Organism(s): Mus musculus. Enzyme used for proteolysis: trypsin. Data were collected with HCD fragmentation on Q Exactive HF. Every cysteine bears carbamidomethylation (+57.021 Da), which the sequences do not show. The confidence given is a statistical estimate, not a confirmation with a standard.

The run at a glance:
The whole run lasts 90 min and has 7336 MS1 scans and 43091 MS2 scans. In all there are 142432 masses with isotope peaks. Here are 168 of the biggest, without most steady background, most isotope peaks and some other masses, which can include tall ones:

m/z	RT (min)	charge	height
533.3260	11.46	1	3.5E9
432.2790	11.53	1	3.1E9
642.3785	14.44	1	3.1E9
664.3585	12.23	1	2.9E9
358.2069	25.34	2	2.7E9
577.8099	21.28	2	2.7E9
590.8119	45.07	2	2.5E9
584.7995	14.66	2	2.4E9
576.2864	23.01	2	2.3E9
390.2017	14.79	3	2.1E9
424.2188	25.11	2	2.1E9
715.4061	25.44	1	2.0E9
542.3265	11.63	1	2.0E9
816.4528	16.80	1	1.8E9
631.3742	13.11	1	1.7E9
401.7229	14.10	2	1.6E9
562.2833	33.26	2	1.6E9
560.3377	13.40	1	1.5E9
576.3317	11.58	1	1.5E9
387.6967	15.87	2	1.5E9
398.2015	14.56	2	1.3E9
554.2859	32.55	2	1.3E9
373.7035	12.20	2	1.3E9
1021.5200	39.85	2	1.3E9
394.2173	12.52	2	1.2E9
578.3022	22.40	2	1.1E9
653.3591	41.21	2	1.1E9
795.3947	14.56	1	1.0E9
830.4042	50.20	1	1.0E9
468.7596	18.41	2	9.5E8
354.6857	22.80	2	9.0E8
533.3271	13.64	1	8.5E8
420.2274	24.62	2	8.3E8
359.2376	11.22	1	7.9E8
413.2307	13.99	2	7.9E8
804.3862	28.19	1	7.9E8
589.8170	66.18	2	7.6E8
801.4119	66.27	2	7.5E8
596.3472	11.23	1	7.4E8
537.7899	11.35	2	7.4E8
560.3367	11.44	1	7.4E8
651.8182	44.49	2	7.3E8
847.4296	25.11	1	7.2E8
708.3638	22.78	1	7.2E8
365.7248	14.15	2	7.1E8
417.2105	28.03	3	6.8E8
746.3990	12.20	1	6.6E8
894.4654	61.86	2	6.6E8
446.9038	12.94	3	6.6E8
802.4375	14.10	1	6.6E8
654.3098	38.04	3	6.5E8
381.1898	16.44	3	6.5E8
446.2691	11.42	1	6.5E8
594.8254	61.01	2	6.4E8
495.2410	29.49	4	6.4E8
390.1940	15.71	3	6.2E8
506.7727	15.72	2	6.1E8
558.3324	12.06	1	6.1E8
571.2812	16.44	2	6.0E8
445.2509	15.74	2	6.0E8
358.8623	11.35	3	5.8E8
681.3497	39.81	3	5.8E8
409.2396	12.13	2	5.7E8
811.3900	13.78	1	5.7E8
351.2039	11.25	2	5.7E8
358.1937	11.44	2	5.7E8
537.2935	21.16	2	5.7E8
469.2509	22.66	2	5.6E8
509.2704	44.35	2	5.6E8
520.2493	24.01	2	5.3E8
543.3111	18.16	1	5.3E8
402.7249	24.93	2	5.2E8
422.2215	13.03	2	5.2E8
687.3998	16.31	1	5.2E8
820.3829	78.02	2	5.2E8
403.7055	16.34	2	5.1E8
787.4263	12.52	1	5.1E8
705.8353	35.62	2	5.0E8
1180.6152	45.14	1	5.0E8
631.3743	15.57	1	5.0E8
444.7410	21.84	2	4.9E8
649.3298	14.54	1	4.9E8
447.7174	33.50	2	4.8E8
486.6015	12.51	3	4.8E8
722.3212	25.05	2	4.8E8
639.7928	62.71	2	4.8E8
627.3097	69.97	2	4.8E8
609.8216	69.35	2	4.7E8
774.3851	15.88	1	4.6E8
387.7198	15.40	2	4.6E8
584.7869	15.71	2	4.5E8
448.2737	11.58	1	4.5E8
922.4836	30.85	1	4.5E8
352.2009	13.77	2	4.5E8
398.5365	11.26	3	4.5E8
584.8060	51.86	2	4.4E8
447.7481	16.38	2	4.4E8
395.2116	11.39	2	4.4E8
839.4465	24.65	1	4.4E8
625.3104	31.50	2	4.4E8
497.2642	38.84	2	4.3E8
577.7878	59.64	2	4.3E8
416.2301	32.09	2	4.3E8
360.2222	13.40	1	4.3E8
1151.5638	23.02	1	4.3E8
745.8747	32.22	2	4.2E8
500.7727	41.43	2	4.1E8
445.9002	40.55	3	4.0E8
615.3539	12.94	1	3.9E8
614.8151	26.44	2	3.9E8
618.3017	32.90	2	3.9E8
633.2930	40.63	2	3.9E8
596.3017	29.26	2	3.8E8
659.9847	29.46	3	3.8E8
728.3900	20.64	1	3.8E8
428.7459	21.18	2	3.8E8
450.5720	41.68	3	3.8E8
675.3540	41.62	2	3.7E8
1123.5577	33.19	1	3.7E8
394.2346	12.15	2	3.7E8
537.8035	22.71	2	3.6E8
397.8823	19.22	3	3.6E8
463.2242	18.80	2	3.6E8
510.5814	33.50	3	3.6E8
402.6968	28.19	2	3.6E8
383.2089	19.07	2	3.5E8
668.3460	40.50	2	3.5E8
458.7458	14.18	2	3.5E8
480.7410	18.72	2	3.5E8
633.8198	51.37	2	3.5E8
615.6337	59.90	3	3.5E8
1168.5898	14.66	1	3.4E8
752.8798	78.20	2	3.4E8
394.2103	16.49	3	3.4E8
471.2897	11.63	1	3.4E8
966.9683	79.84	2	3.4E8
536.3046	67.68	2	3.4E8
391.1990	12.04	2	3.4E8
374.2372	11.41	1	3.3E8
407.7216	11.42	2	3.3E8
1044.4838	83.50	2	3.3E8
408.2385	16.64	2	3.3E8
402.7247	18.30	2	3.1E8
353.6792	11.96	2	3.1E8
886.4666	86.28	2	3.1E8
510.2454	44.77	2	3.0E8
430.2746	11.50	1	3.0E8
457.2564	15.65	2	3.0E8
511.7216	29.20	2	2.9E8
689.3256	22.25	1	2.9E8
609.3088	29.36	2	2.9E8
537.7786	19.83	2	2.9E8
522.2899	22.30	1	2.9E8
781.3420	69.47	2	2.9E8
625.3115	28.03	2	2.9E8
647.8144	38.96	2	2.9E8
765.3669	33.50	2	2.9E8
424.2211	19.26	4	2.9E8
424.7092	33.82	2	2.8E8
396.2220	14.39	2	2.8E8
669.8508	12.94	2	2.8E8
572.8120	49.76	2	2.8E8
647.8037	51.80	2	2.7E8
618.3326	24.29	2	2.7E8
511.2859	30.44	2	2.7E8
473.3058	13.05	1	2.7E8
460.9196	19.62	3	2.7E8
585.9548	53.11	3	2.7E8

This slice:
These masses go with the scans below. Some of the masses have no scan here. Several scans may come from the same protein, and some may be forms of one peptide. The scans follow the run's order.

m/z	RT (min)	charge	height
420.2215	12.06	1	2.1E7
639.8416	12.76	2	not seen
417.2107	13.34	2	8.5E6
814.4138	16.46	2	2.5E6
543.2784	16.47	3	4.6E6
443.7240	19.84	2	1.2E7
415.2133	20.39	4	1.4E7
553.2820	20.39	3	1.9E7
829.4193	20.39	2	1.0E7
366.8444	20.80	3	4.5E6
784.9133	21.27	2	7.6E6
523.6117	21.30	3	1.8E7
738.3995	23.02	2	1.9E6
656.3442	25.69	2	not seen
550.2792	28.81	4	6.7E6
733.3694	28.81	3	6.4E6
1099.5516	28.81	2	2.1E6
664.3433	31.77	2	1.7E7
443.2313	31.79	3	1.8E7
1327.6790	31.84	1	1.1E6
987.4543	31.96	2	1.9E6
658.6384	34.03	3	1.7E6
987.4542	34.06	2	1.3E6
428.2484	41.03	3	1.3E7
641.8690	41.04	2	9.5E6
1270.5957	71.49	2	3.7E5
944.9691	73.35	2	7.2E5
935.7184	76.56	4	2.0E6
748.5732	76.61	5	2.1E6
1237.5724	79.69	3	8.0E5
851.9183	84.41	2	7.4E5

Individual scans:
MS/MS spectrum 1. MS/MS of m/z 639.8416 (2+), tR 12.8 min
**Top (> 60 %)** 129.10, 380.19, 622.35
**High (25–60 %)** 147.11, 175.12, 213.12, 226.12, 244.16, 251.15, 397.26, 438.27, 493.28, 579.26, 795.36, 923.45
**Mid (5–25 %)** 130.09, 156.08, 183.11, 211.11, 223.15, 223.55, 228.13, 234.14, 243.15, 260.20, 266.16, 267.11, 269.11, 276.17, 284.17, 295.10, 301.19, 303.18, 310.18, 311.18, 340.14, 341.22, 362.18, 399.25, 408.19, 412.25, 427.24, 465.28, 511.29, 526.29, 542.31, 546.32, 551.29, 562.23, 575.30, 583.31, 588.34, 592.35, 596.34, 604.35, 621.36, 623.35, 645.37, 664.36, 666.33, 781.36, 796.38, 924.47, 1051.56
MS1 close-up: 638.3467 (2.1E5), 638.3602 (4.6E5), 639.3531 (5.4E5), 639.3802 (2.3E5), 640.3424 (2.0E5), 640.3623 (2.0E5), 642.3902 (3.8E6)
Candidates, best first:
1. LNKKEDNVYR | very high
Protein: Ubiquitin carboxyl-terminal hydrolase 26 (Usp26, Q99MX1)
Fragment matches:
795.36,y6
175.12,y1
923.45,y7
551.29,y4
526.29,y8++
596.34,b5-NH3
666.33,y5
924.47,b8-NH3
1051.56,y8
211.11,b2-NH3
228.13,b2
583.31,y9++

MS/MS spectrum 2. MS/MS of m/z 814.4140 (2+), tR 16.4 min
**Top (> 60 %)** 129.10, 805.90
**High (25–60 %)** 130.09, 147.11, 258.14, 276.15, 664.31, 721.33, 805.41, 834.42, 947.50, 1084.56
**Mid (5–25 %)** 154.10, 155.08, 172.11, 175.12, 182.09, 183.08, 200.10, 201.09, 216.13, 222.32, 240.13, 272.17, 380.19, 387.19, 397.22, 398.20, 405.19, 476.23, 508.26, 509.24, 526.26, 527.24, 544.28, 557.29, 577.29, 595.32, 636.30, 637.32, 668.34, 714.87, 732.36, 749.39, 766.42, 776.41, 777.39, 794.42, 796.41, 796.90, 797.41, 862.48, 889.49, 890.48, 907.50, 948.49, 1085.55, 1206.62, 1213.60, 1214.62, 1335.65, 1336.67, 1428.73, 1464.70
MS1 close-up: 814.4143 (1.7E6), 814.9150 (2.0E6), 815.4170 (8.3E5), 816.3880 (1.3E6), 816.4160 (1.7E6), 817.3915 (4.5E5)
Candidates, best first:
1. QASKEHLLGSTAEEK | very high
Protein: Eukaryotic translation elongation factor 1 epsilon-1 (Eef1e1, Q9D1M4)
Fragment matches:
805.90,parent-NH3++
129.10,y1-H2O
258.14,y2-H2O
721.33,y7
834.42,y8
805.41,parent-H2O++
276.15,y2
1084.56,y10
947.50,y9
147.11,y1
664.31,y6
130.09,y1-NH3
216.13,SK internal
527.24,b5-NH3
777.39,b7-NH3
387.19,y3-H2O
1213.60,y11
890.48,b8-NH3
182.09,b2-H2O
200.10,b2
476.23,y4
1335.65,b13-NH3
405.19,y3
172.11,a2
526.26,b5-H2O
380.19,EHL internal
907.50,b8
1206.62,b12-NH3
1428.73,y13
183.08,b2-NH3
714.87,y13++
889.49,b8-H2O
732.36,b14-H2O++
1464.70,b14-NH3
201.09,AE internal
794.42,b7
397.22,b4-H2O
766.42,a7
544.28,b5
776.41,b7-H2O
398.20,b4-NH3

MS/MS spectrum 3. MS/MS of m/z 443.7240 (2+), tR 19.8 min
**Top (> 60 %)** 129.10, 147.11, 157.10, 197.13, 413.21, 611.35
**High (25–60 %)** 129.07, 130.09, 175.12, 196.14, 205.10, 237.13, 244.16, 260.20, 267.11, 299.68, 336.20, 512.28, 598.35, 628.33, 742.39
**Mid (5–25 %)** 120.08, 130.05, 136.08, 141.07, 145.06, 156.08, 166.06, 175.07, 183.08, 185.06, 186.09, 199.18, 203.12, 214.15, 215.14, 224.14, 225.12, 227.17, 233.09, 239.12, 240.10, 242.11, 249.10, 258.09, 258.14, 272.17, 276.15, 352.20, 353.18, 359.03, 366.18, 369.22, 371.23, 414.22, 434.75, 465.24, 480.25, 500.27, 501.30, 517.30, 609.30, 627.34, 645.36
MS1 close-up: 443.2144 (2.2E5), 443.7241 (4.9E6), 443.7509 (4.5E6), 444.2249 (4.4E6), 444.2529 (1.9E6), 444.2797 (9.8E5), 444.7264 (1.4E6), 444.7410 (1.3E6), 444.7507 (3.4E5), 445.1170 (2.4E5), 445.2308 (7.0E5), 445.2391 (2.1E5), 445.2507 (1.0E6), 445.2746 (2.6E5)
Candidates, best first:
1. [Carbamyl]-TMVVHEK | high
Protein: Superoxide dismutase [Cu-Zn] (Sod1, P08228)
Fragment matches:
129.10,y1-H2O
147.11,y1
413.21,y3
611.35,y5
130.09,y1-NH3
512.28,y4
336.20,VVH internal
742.39,y6
258.14,y2-H2O
276.15,y2
145.06,b1
258.09,b2-H2O
366.18,VHE internal
465.24,VVHE internal

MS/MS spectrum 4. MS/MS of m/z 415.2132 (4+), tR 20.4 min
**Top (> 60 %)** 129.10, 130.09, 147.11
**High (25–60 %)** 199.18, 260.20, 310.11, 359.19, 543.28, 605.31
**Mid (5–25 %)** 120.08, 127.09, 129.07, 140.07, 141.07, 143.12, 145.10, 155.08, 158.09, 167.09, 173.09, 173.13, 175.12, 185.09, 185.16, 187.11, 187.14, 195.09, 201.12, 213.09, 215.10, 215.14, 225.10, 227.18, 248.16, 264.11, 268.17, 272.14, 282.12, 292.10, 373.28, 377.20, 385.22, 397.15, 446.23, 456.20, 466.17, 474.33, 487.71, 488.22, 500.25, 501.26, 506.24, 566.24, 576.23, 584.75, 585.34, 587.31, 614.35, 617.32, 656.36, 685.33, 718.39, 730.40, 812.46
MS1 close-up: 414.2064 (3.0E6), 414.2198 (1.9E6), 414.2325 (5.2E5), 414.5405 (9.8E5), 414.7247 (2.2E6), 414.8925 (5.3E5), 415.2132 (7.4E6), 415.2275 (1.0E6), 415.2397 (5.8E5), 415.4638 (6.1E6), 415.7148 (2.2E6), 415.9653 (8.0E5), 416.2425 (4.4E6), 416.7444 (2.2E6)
Candidates, best first:
1. VDGHSSKEDTQTLLK | high
Protein: Eukaryotic translation elongation factor 1 epsilon-1 (Eef1e1, Q9D1M4)
Fragment matches:
129.10,y1-H2O
147.11,y1
130.09,y1-NH3
260.20,y2
310.11,DGH internal
187.14,y3++
187.11,a2
474.33,y4
215.10,b2
282.12,GHS internal
397.15,DGHS internal
373.28,y3
264.11,GHS-H2O internal

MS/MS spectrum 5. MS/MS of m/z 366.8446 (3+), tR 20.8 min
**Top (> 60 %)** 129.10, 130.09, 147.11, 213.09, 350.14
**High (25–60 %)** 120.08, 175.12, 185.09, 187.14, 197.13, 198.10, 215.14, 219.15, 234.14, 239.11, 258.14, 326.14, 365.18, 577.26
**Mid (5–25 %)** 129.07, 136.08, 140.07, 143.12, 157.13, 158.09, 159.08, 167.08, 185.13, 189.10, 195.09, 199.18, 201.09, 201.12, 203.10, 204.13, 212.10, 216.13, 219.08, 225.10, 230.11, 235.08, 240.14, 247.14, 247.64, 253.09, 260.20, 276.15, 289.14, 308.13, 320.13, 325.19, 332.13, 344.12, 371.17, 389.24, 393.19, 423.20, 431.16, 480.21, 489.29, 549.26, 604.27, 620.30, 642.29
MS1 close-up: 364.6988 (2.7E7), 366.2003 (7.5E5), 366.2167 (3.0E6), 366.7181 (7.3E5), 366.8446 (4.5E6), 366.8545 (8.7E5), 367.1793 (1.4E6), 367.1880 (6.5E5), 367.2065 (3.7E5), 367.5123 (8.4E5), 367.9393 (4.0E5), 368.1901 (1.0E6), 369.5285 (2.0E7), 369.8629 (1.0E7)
Candidates, best first:
1. THSPVPDMSK | very high
Protein: Zinc finger CCHC domain-containing protein 8 (Zcchc8, Q9CYA6)
Fragment matches:
129.10,y1-H2O
147.11,y1
130.09,y1-NH3
239.11,b2
234.14,y2
326.14,b3
577.26,y5
365.18,y3
480.21,y4
212.10,b4++
289.14,y5++
216.13,y2-H2O
423.20,b4
308.13,b3-H2O
431.16,PDMS internal

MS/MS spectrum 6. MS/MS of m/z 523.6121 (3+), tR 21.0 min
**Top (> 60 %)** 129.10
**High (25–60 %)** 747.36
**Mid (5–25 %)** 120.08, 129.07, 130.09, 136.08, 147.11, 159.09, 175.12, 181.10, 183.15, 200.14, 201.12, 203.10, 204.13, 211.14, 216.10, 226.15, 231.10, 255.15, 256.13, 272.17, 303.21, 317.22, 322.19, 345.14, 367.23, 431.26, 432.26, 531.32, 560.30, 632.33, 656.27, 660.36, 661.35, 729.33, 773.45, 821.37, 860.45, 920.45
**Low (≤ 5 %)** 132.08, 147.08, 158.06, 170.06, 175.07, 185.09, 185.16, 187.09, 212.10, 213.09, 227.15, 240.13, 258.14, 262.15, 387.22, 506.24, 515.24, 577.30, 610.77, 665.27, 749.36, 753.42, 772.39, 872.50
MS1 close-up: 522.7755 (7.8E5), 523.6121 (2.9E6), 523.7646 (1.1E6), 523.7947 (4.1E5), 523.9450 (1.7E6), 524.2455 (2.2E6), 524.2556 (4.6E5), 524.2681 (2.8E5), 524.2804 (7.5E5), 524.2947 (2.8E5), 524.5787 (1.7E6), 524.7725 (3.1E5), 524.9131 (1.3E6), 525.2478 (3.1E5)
Candidates, best first:
1. PKPISQEQTENLGK | very high
Protein: Ubiquitin carboxyl-terminal hydrolase 26 (Usp26, Q99MX1)
Fragment matches:
129.10,y1-H2O
147.11,y1
204.13,y2
661.35,y6
130.09,y1-NH3
226.15,b2
431.26,y4
560.30,y5
317.22,y3
772.39,y7-NH3
515.24,y9-NH3++

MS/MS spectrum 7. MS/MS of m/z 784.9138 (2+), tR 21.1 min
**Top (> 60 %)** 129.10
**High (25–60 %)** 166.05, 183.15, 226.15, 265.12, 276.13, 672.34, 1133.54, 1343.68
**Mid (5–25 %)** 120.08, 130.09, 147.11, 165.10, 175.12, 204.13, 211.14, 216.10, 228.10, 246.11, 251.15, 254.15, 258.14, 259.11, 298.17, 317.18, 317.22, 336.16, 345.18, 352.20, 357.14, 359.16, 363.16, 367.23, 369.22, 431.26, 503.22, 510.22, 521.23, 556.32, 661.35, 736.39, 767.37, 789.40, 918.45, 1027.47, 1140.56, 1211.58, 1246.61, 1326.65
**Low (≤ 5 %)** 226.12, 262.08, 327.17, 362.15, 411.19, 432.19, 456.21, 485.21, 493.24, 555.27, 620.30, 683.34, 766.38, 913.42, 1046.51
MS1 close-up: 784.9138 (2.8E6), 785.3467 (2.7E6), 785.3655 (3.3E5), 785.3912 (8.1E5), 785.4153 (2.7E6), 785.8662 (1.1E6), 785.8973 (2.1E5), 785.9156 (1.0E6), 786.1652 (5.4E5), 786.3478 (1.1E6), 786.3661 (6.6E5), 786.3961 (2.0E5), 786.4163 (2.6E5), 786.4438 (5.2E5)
Same neutral mass as scan 6, at another charge and at about the same time. Shared peaks include that scan's b2, y1, y2, y3, y4 and y6.
Candidates, best first:
1. PKPISQEQTENLGK | very high
Protein: Ubiquitin carboxyl-terminal hydrolase 26 (Usp26, Q99MX1)
Fragment matches:
129.10,y1-H2O
1343.68,y12
1133.54,y10
226.15,b2
672.34,y12++
204.13,y2
147.11,y1
918.45,y8
661.35,y6
431.26,y4
736.39,y13++
359.16,EQT internal
317.22,y3
298.17,PIS internal
1326.65,y12-NH3
130.09,y1-NH3
555.27,PISQE internal
1046.51,y9

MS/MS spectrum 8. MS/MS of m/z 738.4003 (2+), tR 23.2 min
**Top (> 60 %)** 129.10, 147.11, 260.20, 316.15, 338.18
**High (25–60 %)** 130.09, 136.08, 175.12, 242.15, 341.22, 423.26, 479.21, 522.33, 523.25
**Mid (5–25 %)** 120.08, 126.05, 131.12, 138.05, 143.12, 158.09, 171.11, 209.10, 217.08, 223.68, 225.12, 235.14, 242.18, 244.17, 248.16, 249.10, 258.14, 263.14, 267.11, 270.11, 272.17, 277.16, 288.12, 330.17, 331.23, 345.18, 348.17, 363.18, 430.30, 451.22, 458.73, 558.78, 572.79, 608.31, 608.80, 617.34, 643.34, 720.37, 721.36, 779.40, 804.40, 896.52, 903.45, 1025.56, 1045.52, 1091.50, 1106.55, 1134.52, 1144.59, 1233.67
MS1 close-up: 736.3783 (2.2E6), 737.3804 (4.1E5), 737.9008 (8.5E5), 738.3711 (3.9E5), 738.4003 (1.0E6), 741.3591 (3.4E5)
Candidates, best first:
1. LQAHETVHEVALK as its M+1 isotope | very high
Protein: Kinesin heavy chain isoform 5A (Kif5a, P33175)
Fragment matches:
338.18,TVH internal
129.10,y1-H2O
147.11,y1
260.20,y2
242.15,b2
523.25,b9++
130.09,y1-NH3
608.31,b11++
572.79,b10++
331.23,y3
458.73,b8++
1025.56,y9
1045.52,b9
330.17,ETV internal
896.52,y8
1233.67,y11
430.30,y4
779.40,b7
617.34,y11++
225.12,b2-NH3

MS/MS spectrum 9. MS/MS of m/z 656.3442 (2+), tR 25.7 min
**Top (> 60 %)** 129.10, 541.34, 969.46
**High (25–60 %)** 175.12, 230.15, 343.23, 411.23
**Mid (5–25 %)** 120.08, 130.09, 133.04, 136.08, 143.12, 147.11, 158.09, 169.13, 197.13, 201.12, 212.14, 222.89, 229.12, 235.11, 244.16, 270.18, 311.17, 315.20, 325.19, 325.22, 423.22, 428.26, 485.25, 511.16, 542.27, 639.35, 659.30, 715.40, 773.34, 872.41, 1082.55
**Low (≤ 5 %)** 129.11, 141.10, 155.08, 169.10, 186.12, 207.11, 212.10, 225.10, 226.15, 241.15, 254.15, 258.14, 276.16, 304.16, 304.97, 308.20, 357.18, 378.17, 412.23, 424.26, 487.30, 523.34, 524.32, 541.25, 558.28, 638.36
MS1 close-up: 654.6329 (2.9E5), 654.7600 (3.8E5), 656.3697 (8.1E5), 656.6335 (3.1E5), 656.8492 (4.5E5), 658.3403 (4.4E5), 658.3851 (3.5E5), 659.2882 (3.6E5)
Candidates, best first:
1. TKIPVNPEEER | very high
Protein: RNA-binding protein 34 (Rbm34, Q8C5L7)
Fragment matches:
969.46,y8
175.12,y1
230.15,b2
343.23,b3
1082.55,y9
270.18,b5++
311.17,PVN internal
659.30,y5
773.34,y6
325.22,b3-H2O
158.09,y1-NH3
872.41,y7
212.14,b2-H2O
304.16,y2
424.26,IPVN internal
129.11,immonium R
378.17,y6-H2O++

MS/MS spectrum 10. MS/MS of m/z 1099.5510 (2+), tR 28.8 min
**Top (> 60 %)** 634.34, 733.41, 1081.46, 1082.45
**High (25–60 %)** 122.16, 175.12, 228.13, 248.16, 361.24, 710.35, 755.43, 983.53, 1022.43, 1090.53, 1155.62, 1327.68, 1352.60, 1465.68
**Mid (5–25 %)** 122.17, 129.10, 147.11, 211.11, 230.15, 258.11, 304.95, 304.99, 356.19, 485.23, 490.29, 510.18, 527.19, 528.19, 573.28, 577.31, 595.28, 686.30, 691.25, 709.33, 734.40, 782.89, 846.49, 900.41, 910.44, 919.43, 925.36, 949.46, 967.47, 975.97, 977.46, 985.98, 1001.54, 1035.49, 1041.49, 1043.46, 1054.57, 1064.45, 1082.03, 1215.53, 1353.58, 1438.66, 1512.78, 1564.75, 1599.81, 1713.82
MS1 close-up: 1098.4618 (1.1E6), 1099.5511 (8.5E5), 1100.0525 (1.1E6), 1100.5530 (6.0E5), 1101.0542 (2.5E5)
Candidates, best first:
1. VQQENSGKGDTAHIVGSELTK | very high
Protein: Ubiquitin carboxyl-terminal hydrolase 26 (Usp26, Q99MX1)
Fragment matches:
634.34,y6
733.41,y7
228.13,b2
1327.68,y13
1465.68,b14
983.53,y9
361.24,y3
1090.53,parent-H2O++
1352.60,b13
1155.62,y11
248.16,y2
1564.75,b15
1512.78,y15
919.43,b18++
258.11,QE internal
129.10,y1-H2O
356.19,b3
846.49,y8
1599.81,y16
1043.46,b10
977.46,y19-NH3++
975.97,b19++
577.31,y5
211.11,b2-NH3
910.44,b9-H2O
485.23,b4
230.15,y2-H2O
490.29,y4
985.98,y19++
1041.49,y20-NH3++
147.11,y1
686.30,b6
967.47,b19-NH3++
1215.53,b12
1054.57,y10
782.89,b15++

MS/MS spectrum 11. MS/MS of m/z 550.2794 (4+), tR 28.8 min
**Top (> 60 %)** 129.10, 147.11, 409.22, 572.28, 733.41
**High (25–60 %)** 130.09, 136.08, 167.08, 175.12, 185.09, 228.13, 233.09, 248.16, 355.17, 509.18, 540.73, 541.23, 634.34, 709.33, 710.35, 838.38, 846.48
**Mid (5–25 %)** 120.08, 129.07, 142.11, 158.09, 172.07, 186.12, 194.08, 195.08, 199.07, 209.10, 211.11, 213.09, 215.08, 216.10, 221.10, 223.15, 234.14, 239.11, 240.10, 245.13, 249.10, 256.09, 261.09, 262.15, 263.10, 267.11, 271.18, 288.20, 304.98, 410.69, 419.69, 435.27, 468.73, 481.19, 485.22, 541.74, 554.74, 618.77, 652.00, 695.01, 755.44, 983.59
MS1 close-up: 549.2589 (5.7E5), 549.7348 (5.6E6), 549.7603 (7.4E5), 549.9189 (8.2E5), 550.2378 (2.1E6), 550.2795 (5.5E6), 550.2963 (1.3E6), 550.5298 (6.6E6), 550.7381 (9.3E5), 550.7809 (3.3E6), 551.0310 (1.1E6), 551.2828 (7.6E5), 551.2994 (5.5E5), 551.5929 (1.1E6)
Same neutral mass as scan 10, in a different charge state and at about the same time. The peaks in common include scan 10's b2, y1, y2, y6, y7 and y8.
Candidates, best first:
1. VQQENSGKGDTAHIVGSELTK | high
Protein: Ubiquitin carboxyl-terminal hydrolase 26 (Usp26, Q99MX1)
Fragment matches:
129.10,y1-H2O
147.11,y1
733.41,y7
248.16,y2
130.09,y1-NH3
634.34,y6
228.13,b2
846.48,y8
211.11,b2-NH3

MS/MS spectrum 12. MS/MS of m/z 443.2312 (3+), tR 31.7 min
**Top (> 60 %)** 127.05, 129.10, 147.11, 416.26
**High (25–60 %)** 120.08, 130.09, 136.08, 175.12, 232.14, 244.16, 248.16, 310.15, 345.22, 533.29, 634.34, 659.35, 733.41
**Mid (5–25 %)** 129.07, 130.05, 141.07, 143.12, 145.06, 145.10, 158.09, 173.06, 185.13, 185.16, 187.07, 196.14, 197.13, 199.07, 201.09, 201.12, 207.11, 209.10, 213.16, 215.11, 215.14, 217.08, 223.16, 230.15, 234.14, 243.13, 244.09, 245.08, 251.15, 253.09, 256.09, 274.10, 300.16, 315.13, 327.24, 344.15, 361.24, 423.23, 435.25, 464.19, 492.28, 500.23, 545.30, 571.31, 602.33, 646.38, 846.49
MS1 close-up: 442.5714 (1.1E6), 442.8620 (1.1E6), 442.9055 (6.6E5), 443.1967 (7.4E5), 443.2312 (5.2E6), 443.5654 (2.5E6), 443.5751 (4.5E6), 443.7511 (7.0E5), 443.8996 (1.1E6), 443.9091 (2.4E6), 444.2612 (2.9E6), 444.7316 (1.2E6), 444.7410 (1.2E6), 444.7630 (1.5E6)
Relative to scan 10, the neutral mass is about 870.42 Da lighter. Shared peaks include that scan's y1, y2, y3, y6, y7 and y8.
Candidates, best first:
1. GDTAHIVGSELTK | very high
Protein: Ubiquitin carboxyl-terminal hydrolase 26 (Usp26, Q99MX1)
Fragment matches:
129.10,y1-H2O
147.11,y1
130.09,y1-NH3
634.34,y6
310.15,TAH internal
248.16,y2
733.41,y7
145.06,a2
846.49,y8
173.06,b2
361.24,y3
492.28,y9++
464.19,b5-H2O
274.10,b3
256.09,b3-H2O
423.23,TAHI internal
230.15,y2-H2O
Apparently also in the isolation window: VKVDEVGGEALGR (3+, m/z 443.58): y1 175.12, y2 232.14, b3 327.24, y3 345.22, y4 416.26, y5 545.30, b5 571.31, y6 602.33, y7 659.35

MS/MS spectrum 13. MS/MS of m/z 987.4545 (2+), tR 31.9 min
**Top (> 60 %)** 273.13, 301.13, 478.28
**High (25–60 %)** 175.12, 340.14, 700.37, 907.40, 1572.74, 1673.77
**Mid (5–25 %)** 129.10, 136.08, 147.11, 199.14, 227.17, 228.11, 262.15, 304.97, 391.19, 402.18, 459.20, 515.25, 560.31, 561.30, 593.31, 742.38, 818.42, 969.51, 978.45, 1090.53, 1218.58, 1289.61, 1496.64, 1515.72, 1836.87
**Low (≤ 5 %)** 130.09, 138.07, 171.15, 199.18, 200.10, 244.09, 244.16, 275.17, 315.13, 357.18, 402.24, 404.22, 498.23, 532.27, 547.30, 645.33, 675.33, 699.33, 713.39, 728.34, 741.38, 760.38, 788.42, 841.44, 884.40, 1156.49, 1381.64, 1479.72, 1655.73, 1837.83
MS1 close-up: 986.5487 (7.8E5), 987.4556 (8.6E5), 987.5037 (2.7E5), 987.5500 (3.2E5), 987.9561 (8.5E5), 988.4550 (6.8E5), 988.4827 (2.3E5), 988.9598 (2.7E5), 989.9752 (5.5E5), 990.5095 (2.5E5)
Candidates, best first:
1. HYTGPEAQTGNPQN[Deamidated]GFVR | very high
Protein: Probable ATP-dependent RNA helicase DDX20 (Ddx20, Q9JJY4)
Fragment matches:
301.13,b2
478.28,y4
273.13,a2
1673.77,y16
175.12,y1
1572.74,y15
818.42,y7
593.31,y5
1090.53,y10
402.18,b3
1289.61,y12
1515.72,y14
1218.58,y11
1836.87,y17
459.20,b4
136.08,immonium Y
978.45,parent-H2O++
1496.64,b14
244.09,QN[Deamidated] internal
884.40,b8
1156.49,b11
200.10,AQ internal

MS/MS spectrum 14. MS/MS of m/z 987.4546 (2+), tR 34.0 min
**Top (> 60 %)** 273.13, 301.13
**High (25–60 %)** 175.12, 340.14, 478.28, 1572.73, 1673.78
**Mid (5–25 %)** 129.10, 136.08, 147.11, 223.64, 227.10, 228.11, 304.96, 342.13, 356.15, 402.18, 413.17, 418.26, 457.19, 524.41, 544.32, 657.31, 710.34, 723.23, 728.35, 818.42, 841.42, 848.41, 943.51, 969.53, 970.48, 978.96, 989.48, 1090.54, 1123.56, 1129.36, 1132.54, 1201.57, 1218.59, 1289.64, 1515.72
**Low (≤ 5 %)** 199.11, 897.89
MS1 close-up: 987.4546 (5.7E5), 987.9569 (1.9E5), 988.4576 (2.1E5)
The same precursor as scan 13, but 2 min later. Recurring here: that scan's y4, y7, y10, y11, y12, y14, y15 and y16.
Candidates, best first:
1. HYTGPEAQTGNPQN[Deamidated]GFVR | very high
Protein: Probable ATP-dependent RNA helicase DDX20 (Ddx20, Q9JJY4)
Fragment matches:
301.13,b2
273.13,a2
478.28,y4
1673.78,y16
175.12,y1
1572.73,y15
1515.72,y14
818.42,y7
1090.54,y10
402.18,b3
989.48,y9
1218.59,y11
1289.64,y12
1201.57,y11-NH3
136.08,immonium Y
227.10,PE internal
978.96,parent-NH3++
199.11,PE-CO internal

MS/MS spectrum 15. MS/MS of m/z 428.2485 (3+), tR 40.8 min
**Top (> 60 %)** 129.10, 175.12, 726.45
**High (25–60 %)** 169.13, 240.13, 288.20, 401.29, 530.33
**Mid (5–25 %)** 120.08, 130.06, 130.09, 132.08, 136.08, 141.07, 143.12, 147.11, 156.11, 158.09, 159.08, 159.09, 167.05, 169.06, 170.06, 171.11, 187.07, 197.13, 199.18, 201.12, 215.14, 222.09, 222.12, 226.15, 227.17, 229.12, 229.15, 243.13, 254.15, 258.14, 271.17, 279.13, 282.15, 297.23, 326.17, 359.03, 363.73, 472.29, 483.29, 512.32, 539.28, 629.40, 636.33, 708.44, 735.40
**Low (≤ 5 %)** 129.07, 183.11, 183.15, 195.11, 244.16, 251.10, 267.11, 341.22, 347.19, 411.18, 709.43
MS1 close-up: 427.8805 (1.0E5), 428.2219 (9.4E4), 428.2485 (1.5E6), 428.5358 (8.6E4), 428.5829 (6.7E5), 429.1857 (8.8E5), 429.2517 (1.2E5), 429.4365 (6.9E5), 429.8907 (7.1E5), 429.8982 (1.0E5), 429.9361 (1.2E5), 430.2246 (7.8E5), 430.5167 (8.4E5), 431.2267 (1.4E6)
Candidates, best first:
1. EGLEKPVEIIR | very high
Protein: Probable ATP-dependent RNA helicase DDX20 (Ddx20, Q9JJY4)
Fragment matches:
726.45,y6
175.12,y1
530.33,y4
401.29,y3
240.13,EK-H2O internal
288.20,y2
169.13,PV-CO internal
143.12,GL-CO internal
629.40,y5
197.13,PV internal
158.09,y1-NH3
271.17,y2-NH3
512.32,y4-H2O
169.06,b2-H2O
243.13,LE internal
199.18,II-CO internal
636.33,b6-H2O
258.14,EK internal
363.73,y6++
215.14,LE-CO internal
201.12,VE-CO internal
326.17,PVE internal
229.12,VE internal
282.15,b3-H2O
708.44,y6-H2O
159.08,a2
735.40,b7-H2O
226.15,KP internal
187.07,b2
483.29,y8-H2O++
227.17,II internal
539.28,b5-H2O
171.11,GL internal
411.18,b4-H2O

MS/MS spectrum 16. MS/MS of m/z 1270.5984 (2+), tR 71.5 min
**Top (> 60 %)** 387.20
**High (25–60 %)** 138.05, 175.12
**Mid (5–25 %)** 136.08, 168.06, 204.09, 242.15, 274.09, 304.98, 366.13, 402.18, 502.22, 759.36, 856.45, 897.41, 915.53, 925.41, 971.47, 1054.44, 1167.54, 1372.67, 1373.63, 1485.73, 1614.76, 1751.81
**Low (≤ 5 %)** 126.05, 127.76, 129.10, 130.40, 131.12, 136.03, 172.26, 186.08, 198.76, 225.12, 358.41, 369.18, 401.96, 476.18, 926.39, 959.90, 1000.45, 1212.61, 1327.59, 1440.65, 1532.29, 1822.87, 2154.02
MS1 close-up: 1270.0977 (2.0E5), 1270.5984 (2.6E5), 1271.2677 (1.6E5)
Candidates, best first:
1. LQCSLDAHEICLQDIQLDPDR as its M+1 isotope | very high
Protein: GA-binding protein alpha chain (Gabpa, Q00422)
Fragment matches:
387.20,y3
175.12,y1
856.45,y7
1054.44,b9
242.15,b2
1751.81,y14
925.41,b8
1614.76,y13
502.22,y4
1485.73,y12
897.41,a8
1167.54,b10
402.18,b3
971.47,y8
476.18,CSLD internal
1327.59,b11
1212.61,y10
1822.87,y15
1440.65,b12
369.18,y3-H2O
225.12,b2-NH3

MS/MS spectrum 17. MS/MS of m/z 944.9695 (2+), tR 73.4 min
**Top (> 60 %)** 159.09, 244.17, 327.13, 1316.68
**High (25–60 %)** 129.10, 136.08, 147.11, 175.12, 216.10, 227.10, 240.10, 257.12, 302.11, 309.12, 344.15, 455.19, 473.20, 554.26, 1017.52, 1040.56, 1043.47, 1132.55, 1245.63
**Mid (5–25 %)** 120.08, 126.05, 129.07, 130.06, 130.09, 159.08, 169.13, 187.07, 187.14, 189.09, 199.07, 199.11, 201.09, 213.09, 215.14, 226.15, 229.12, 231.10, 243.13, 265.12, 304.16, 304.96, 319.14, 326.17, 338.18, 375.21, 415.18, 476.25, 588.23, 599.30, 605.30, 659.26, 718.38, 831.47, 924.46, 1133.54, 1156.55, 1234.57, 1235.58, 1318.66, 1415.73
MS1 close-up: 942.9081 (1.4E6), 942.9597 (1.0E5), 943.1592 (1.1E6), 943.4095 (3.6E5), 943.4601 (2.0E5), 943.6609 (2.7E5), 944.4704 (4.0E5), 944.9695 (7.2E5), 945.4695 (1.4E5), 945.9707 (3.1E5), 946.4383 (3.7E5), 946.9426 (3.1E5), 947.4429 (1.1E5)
Candidates, best first:
1. ESQQVALDGELLETMPK as its M+1 isotope | very high
Protein: Ectopic P granules protein 5 homolog (Epg5, Q80TA9)
Fragment matches:
1316.68,y12
244.17,y2
327.13,b3-H2O
455.19,b4-H2O
1132.55,y10
129.10,y1-H2O
1017.52,y9
257.12,QQ internal
344.15,SQQ internal
473.20,b4
147.11,y1
1245.63,y11
554.26,b5-H2O
216.10,SQ internal
1415.73,y13
605.30,y5
213.09,ET-H2O internal
476.25,y4
199.07,b2-H2O
229.12,LD internal
130.09,y1-NH3
159.08,GE-CO internal
187.07,GE internal
215.14,EL-CO internal
415.18,LDGE internal
375.21,y3
243.13,EL internal
718.38,y6
189.09,a2
231.10,ET internal
226.15,y2-H2O
831.47,y7

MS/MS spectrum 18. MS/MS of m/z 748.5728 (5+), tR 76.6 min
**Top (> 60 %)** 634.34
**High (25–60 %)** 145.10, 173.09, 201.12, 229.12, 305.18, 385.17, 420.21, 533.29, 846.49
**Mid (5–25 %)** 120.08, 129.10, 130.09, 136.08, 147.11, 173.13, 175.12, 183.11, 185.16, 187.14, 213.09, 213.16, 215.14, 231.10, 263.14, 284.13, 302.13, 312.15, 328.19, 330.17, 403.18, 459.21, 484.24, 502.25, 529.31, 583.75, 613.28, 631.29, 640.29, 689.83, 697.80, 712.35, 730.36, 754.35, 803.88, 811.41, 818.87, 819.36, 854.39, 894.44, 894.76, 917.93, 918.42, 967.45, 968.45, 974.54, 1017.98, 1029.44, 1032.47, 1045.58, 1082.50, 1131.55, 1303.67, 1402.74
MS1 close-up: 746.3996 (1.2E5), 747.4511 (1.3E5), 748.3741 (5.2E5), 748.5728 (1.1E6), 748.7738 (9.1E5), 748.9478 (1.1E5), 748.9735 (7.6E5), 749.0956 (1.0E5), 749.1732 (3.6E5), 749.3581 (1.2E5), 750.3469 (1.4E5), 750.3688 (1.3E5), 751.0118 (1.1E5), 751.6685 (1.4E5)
Candidates, best first:
1. TAETVEVVIDPDAHHAEAEAHLVEEAQVITLDGTK as its M+1 isotope | very high
Protein: GA-binding protein alpha chain (Gabpa, Q00422)
Fragment matches:
634.34,y6
173.09,b2
145.10,a2
305.18,y3
229.12,VE internal
201.12,TV internal
846.49,y8
420.21,y4
385.17,b4-H2O
533.29,y5
484.24,b5-H2O
302.13,b3
613.28,b6-H2O
631.29,b6
730.36,b7
712.35,b7-H2O
403.18,b4
328.19,VEV internal
213.09,DP internal
330.17,ETV internal
173.13,TV-CO internal
185.16,VI-CO internal
147.11,y1
129.10,y1-H2O
1303.67,y12
312.15,ETV-H2O internal
284.13,b3-H2O
215.14,IT internal
1402.74,y13
183.11,TV-H2O internal
502.25,b5
231.10,ET internal
974.54,y9
187.14,IT-CO internal
894.44,y25+++
213.16,VI internal
130.09,y1-NH3
459.21,ETVE internal
811.41,b8-H2O
1045.58,y10

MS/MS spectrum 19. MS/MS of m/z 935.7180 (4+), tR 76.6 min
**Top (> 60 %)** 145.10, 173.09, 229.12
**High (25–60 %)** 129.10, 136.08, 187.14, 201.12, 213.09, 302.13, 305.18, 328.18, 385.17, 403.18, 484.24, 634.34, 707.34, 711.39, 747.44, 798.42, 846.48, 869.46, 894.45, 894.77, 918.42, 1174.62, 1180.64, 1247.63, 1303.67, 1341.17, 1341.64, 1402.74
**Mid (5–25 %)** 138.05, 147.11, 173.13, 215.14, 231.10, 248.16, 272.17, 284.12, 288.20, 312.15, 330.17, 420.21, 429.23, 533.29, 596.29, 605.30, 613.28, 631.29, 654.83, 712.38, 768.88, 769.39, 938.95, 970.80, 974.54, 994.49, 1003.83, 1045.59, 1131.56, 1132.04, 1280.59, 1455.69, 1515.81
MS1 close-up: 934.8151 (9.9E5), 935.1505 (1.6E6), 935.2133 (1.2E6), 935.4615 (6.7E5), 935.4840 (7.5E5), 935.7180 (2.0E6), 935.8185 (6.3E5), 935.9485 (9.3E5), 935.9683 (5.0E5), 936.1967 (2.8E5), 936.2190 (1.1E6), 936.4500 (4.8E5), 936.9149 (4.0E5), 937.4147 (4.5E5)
Candidates, best first:
1. TAETVEVVIDPDAHHAEAEAHLVEEAQVITLDGTK as its M+2 isotope | very high
Protein: GA-binding protein alpha chain (Gabpa, Q00422)
Fragment matches:
173.09,b2
145.10,a2
229.12,VE internal
302.13,b3
328.18,VEV internal
1402.74,y13
129.10,y1-H2O
385.17,b4-H2O
201.12,TV internal
1303.67,y12
305.18,y3
484.24,b5-H2O
634.34,y6
213.09,DP internal
894.45,y25+++
403.18,b4
1341.17,y25++
187.14,IT-CO internal
1174.62,y11
846.48,y8
284.12,b3-H2O
173.13,TV-CO internal
330.17,ETV internal
1045.59,y10
215.14,IT internal
248.16,y2
420.21,y4
533.29,y5
147.11,y1
613.28,b6-H2O
231.10,ET internal
1515.81,y14
312.15,ETV-H2O internal
974.54,y9
429.23,TVEV internal
631.29,b6

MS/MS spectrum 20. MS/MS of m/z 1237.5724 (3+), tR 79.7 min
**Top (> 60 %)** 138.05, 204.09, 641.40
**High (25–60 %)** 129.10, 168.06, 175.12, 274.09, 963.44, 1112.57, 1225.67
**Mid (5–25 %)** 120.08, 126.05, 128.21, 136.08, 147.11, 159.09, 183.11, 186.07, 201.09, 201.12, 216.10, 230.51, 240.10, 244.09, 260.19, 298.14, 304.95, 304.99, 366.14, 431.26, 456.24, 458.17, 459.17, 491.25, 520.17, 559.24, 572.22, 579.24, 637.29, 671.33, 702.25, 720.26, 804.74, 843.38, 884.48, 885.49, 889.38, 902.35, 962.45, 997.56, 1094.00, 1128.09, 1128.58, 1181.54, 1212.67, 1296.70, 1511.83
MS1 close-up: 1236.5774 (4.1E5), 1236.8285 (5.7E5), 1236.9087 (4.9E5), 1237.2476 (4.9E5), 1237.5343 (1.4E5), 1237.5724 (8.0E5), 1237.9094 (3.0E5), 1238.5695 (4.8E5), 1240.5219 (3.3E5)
Candidates, best first:
1. AECTEESIVEQTYTPAECVSQAIDINEPIGNLK as its M+2 isotope | low
2. AECTEESIVEQ[Deamidated]TYTPAECVSQAIDINEPIGNLK as its M+1 isotope | very low
3. AECTEESIVEQTYTPAECVSQ[Deamidated]AIDINEPIGNLK as its M+1 isotope | very low
Deamidation and a 13C precursor both add about 1 Da.
Protein: GA-binding protein alpha chain (Gabpa, Q00422)
Fragment matches under the best match:
641.40,y6
1112.57,y10
1225.67,y11
129.10,y1-H2O
431.26,y4
1296.70,y12
136.08,immonium Y
147.11,y1
884.48,y8
520.17,ECTE internal
201.09,b2
260.19,y2
997.56,y9
298.14,PAE internal
702.25,b6-H2O
720.26,b6
902.35,b8-H2O

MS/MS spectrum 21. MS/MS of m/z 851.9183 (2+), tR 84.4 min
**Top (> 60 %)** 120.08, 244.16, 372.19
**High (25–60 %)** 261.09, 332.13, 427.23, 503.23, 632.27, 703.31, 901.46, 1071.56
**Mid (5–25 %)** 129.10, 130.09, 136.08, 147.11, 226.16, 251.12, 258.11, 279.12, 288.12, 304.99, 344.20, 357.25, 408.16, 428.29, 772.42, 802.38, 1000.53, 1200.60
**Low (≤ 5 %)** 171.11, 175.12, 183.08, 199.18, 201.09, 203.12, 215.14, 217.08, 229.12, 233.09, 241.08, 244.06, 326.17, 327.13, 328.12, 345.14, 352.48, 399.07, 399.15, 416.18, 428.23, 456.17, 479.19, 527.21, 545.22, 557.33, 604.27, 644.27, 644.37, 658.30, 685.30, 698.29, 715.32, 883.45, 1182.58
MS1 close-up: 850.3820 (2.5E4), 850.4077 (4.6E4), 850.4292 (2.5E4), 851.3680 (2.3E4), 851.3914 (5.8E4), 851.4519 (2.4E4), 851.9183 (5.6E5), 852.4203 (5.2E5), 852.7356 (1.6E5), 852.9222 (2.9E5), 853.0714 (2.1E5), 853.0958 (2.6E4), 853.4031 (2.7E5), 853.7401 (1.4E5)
Candidates, best first:
1. [Gln->pyro-Glu]-QLFMEAVEQSEALPK | very high
Protein: Transport and Golgi organization 2 homolog (Tango2, P54797)
Fragment matches:
244.16,y2
120.08,immonium F
372.19,b3
261.09,ME internal
901.46,y8
332.13,MEA internal
632.27,b5
1071.56,y10
703.31,b6
503.23,b4
147.11,y1
408.16,FME internal
1000.53,y9
129.10,y1-H2O
357.25,y3
226.16,y2-H2O
288.12,SEA internal
428.29,y4
251.12,FM-CO internal
344.20,a3
772.42,y7
130.09,y1-NH3
802.38,b7
1200.60,y11
258.11,EQ internal
279.12,FM internal
644.37,y6
479.19,FMEA internal
416.18,QSEA internal
233.09,ME-CO internal
201.09,EA internal
217.08,SE internal
327.13,EQS-H2O internal
557.33,y5
171.11,AV internal
229.12,VE internal
183.08,EA-H2O internal
345.14,EQS internal
883.45,y8-H2O
685.30,b6-H2O
1182.58,y11-H2O

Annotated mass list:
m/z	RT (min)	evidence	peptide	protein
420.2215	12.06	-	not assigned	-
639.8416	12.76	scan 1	LNKKEDNVYR	Usp26
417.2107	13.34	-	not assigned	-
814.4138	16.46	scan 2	QASKEHLLGSTAEEK	Eef1e1
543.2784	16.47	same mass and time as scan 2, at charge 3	QASKEHLLGSTAEEK	Eef1e1
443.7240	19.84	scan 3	[Carbamyl]-TMVVHEK	Sod1
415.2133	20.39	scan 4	VDGHSSKEDTQTLLK	Eef1e1
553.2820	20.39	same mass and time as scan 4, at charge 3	VDGHSSKEDTQTLLK	Eef1e1
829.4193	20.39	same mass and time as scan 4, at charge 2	VDGHSSKEDTQTLLK	Eef1e1
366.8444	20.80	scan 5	THSPVPDMSK	Zcchc8
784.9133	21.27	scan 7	PKPISQEQTENLGK	Usp26
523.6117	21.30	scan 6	PKPISQEQTENLGK	Usp26
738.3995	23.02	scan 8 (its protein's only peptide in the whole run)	LQAHETVHEVALK as its M+1 isotope	Kif5a (rests on one peptide)
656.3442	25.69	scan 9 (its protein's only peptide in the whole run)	TKIPVNPEEER	Rbm34 (rests on one peptide)
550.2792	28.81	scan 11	VQQENSGKGDTAHIVGSELTK	Usp26
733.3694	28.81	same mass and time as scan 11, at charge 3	VQQENSGKGDTAHIVGSELTK	Usp26
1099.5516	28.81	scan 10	VQQENSGKGDTAHIVGSELTK	Usp26
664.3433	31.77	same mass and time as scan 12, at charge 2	GDTAHIVGSELTK	Usp26
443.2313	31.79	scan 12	GDTAHIVGSELTK	Usp26
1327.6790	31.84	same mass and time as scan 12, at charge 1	GDTAHIVGSELTK	Usp26
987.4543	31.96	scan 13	HYTGPEAQTGNPQN[Deamidated]GFVR	Ddx20
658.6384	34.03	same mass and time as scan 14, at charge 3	HYTGPEAQTGNPQN[Deamidated]GFVR	Ddx20
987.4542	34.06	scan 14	HYTGPEAQTGNPQN[Deamidated]GFVR	Ddx20
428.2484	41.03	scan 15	EGLEKPVEIIR	Ddx20
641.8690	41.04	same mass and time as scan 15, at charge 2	EGLEKPVEIIR	Ddx20
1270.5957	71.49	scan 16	LQCSLDAHEICLQDIQLDPDR as its M+1 isotope	Gabpa
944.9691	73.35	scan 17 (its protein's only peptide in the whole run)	ESQQVALDGELLETMPK as its M+1 isotope	Epg5 (rests on one peptide)
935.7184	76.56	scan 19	TAETVEVVIDPDAHHAEAEAHLVEEAQVITLDGTK as its M+2 isotope	Gabpa
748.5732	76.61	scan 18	TAETVEVVIDPDAHHAEAEAHLVEEAQVITLDGTK as its M+1 isotope	Gabpa
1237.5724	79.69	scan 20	AECTEESIVEQTYTPAECVSQAIDINEPIGNLK as its M+2 isotope (uncertain)	Gabpa
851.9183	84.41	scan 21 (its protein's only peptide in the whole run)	[Gln->pyro-Glu]-QLFMEAVEQSEALPK	Tango2 (rests on one peptide)

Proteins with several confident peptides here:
- Scans 1, 6, 7, 10, 11 and 12: 4 peptides of Ubiquitin carboxyl-terminal hydrolase 26 (Usp26, Q99MX1). These scans cover residues 616-636, 689-702 and 746-755 of its 835 residues.
- Scans 2 and 4: 2 peptides of Eukaryotic translation elongation factor 1 epsilon-1 (Eef1e1, Q9D1M4). These scans cover residues 54-68 and 82-96 of its 174 residues.
- Scans 13, 14 and 15: 2 peptides of Probable ATP-dependent RNA helicase DDX20 (Ddx20, Q9JJY4). These scans cover residues 605-633 of its 825 residues.
- Scans 16, 18, 19 and 20: 3 peptides of GA-binding protein alpha chain (Gabpa, Q00422). These scans cover residues 20-52, 59-79 and 116-150 of its 454 residues.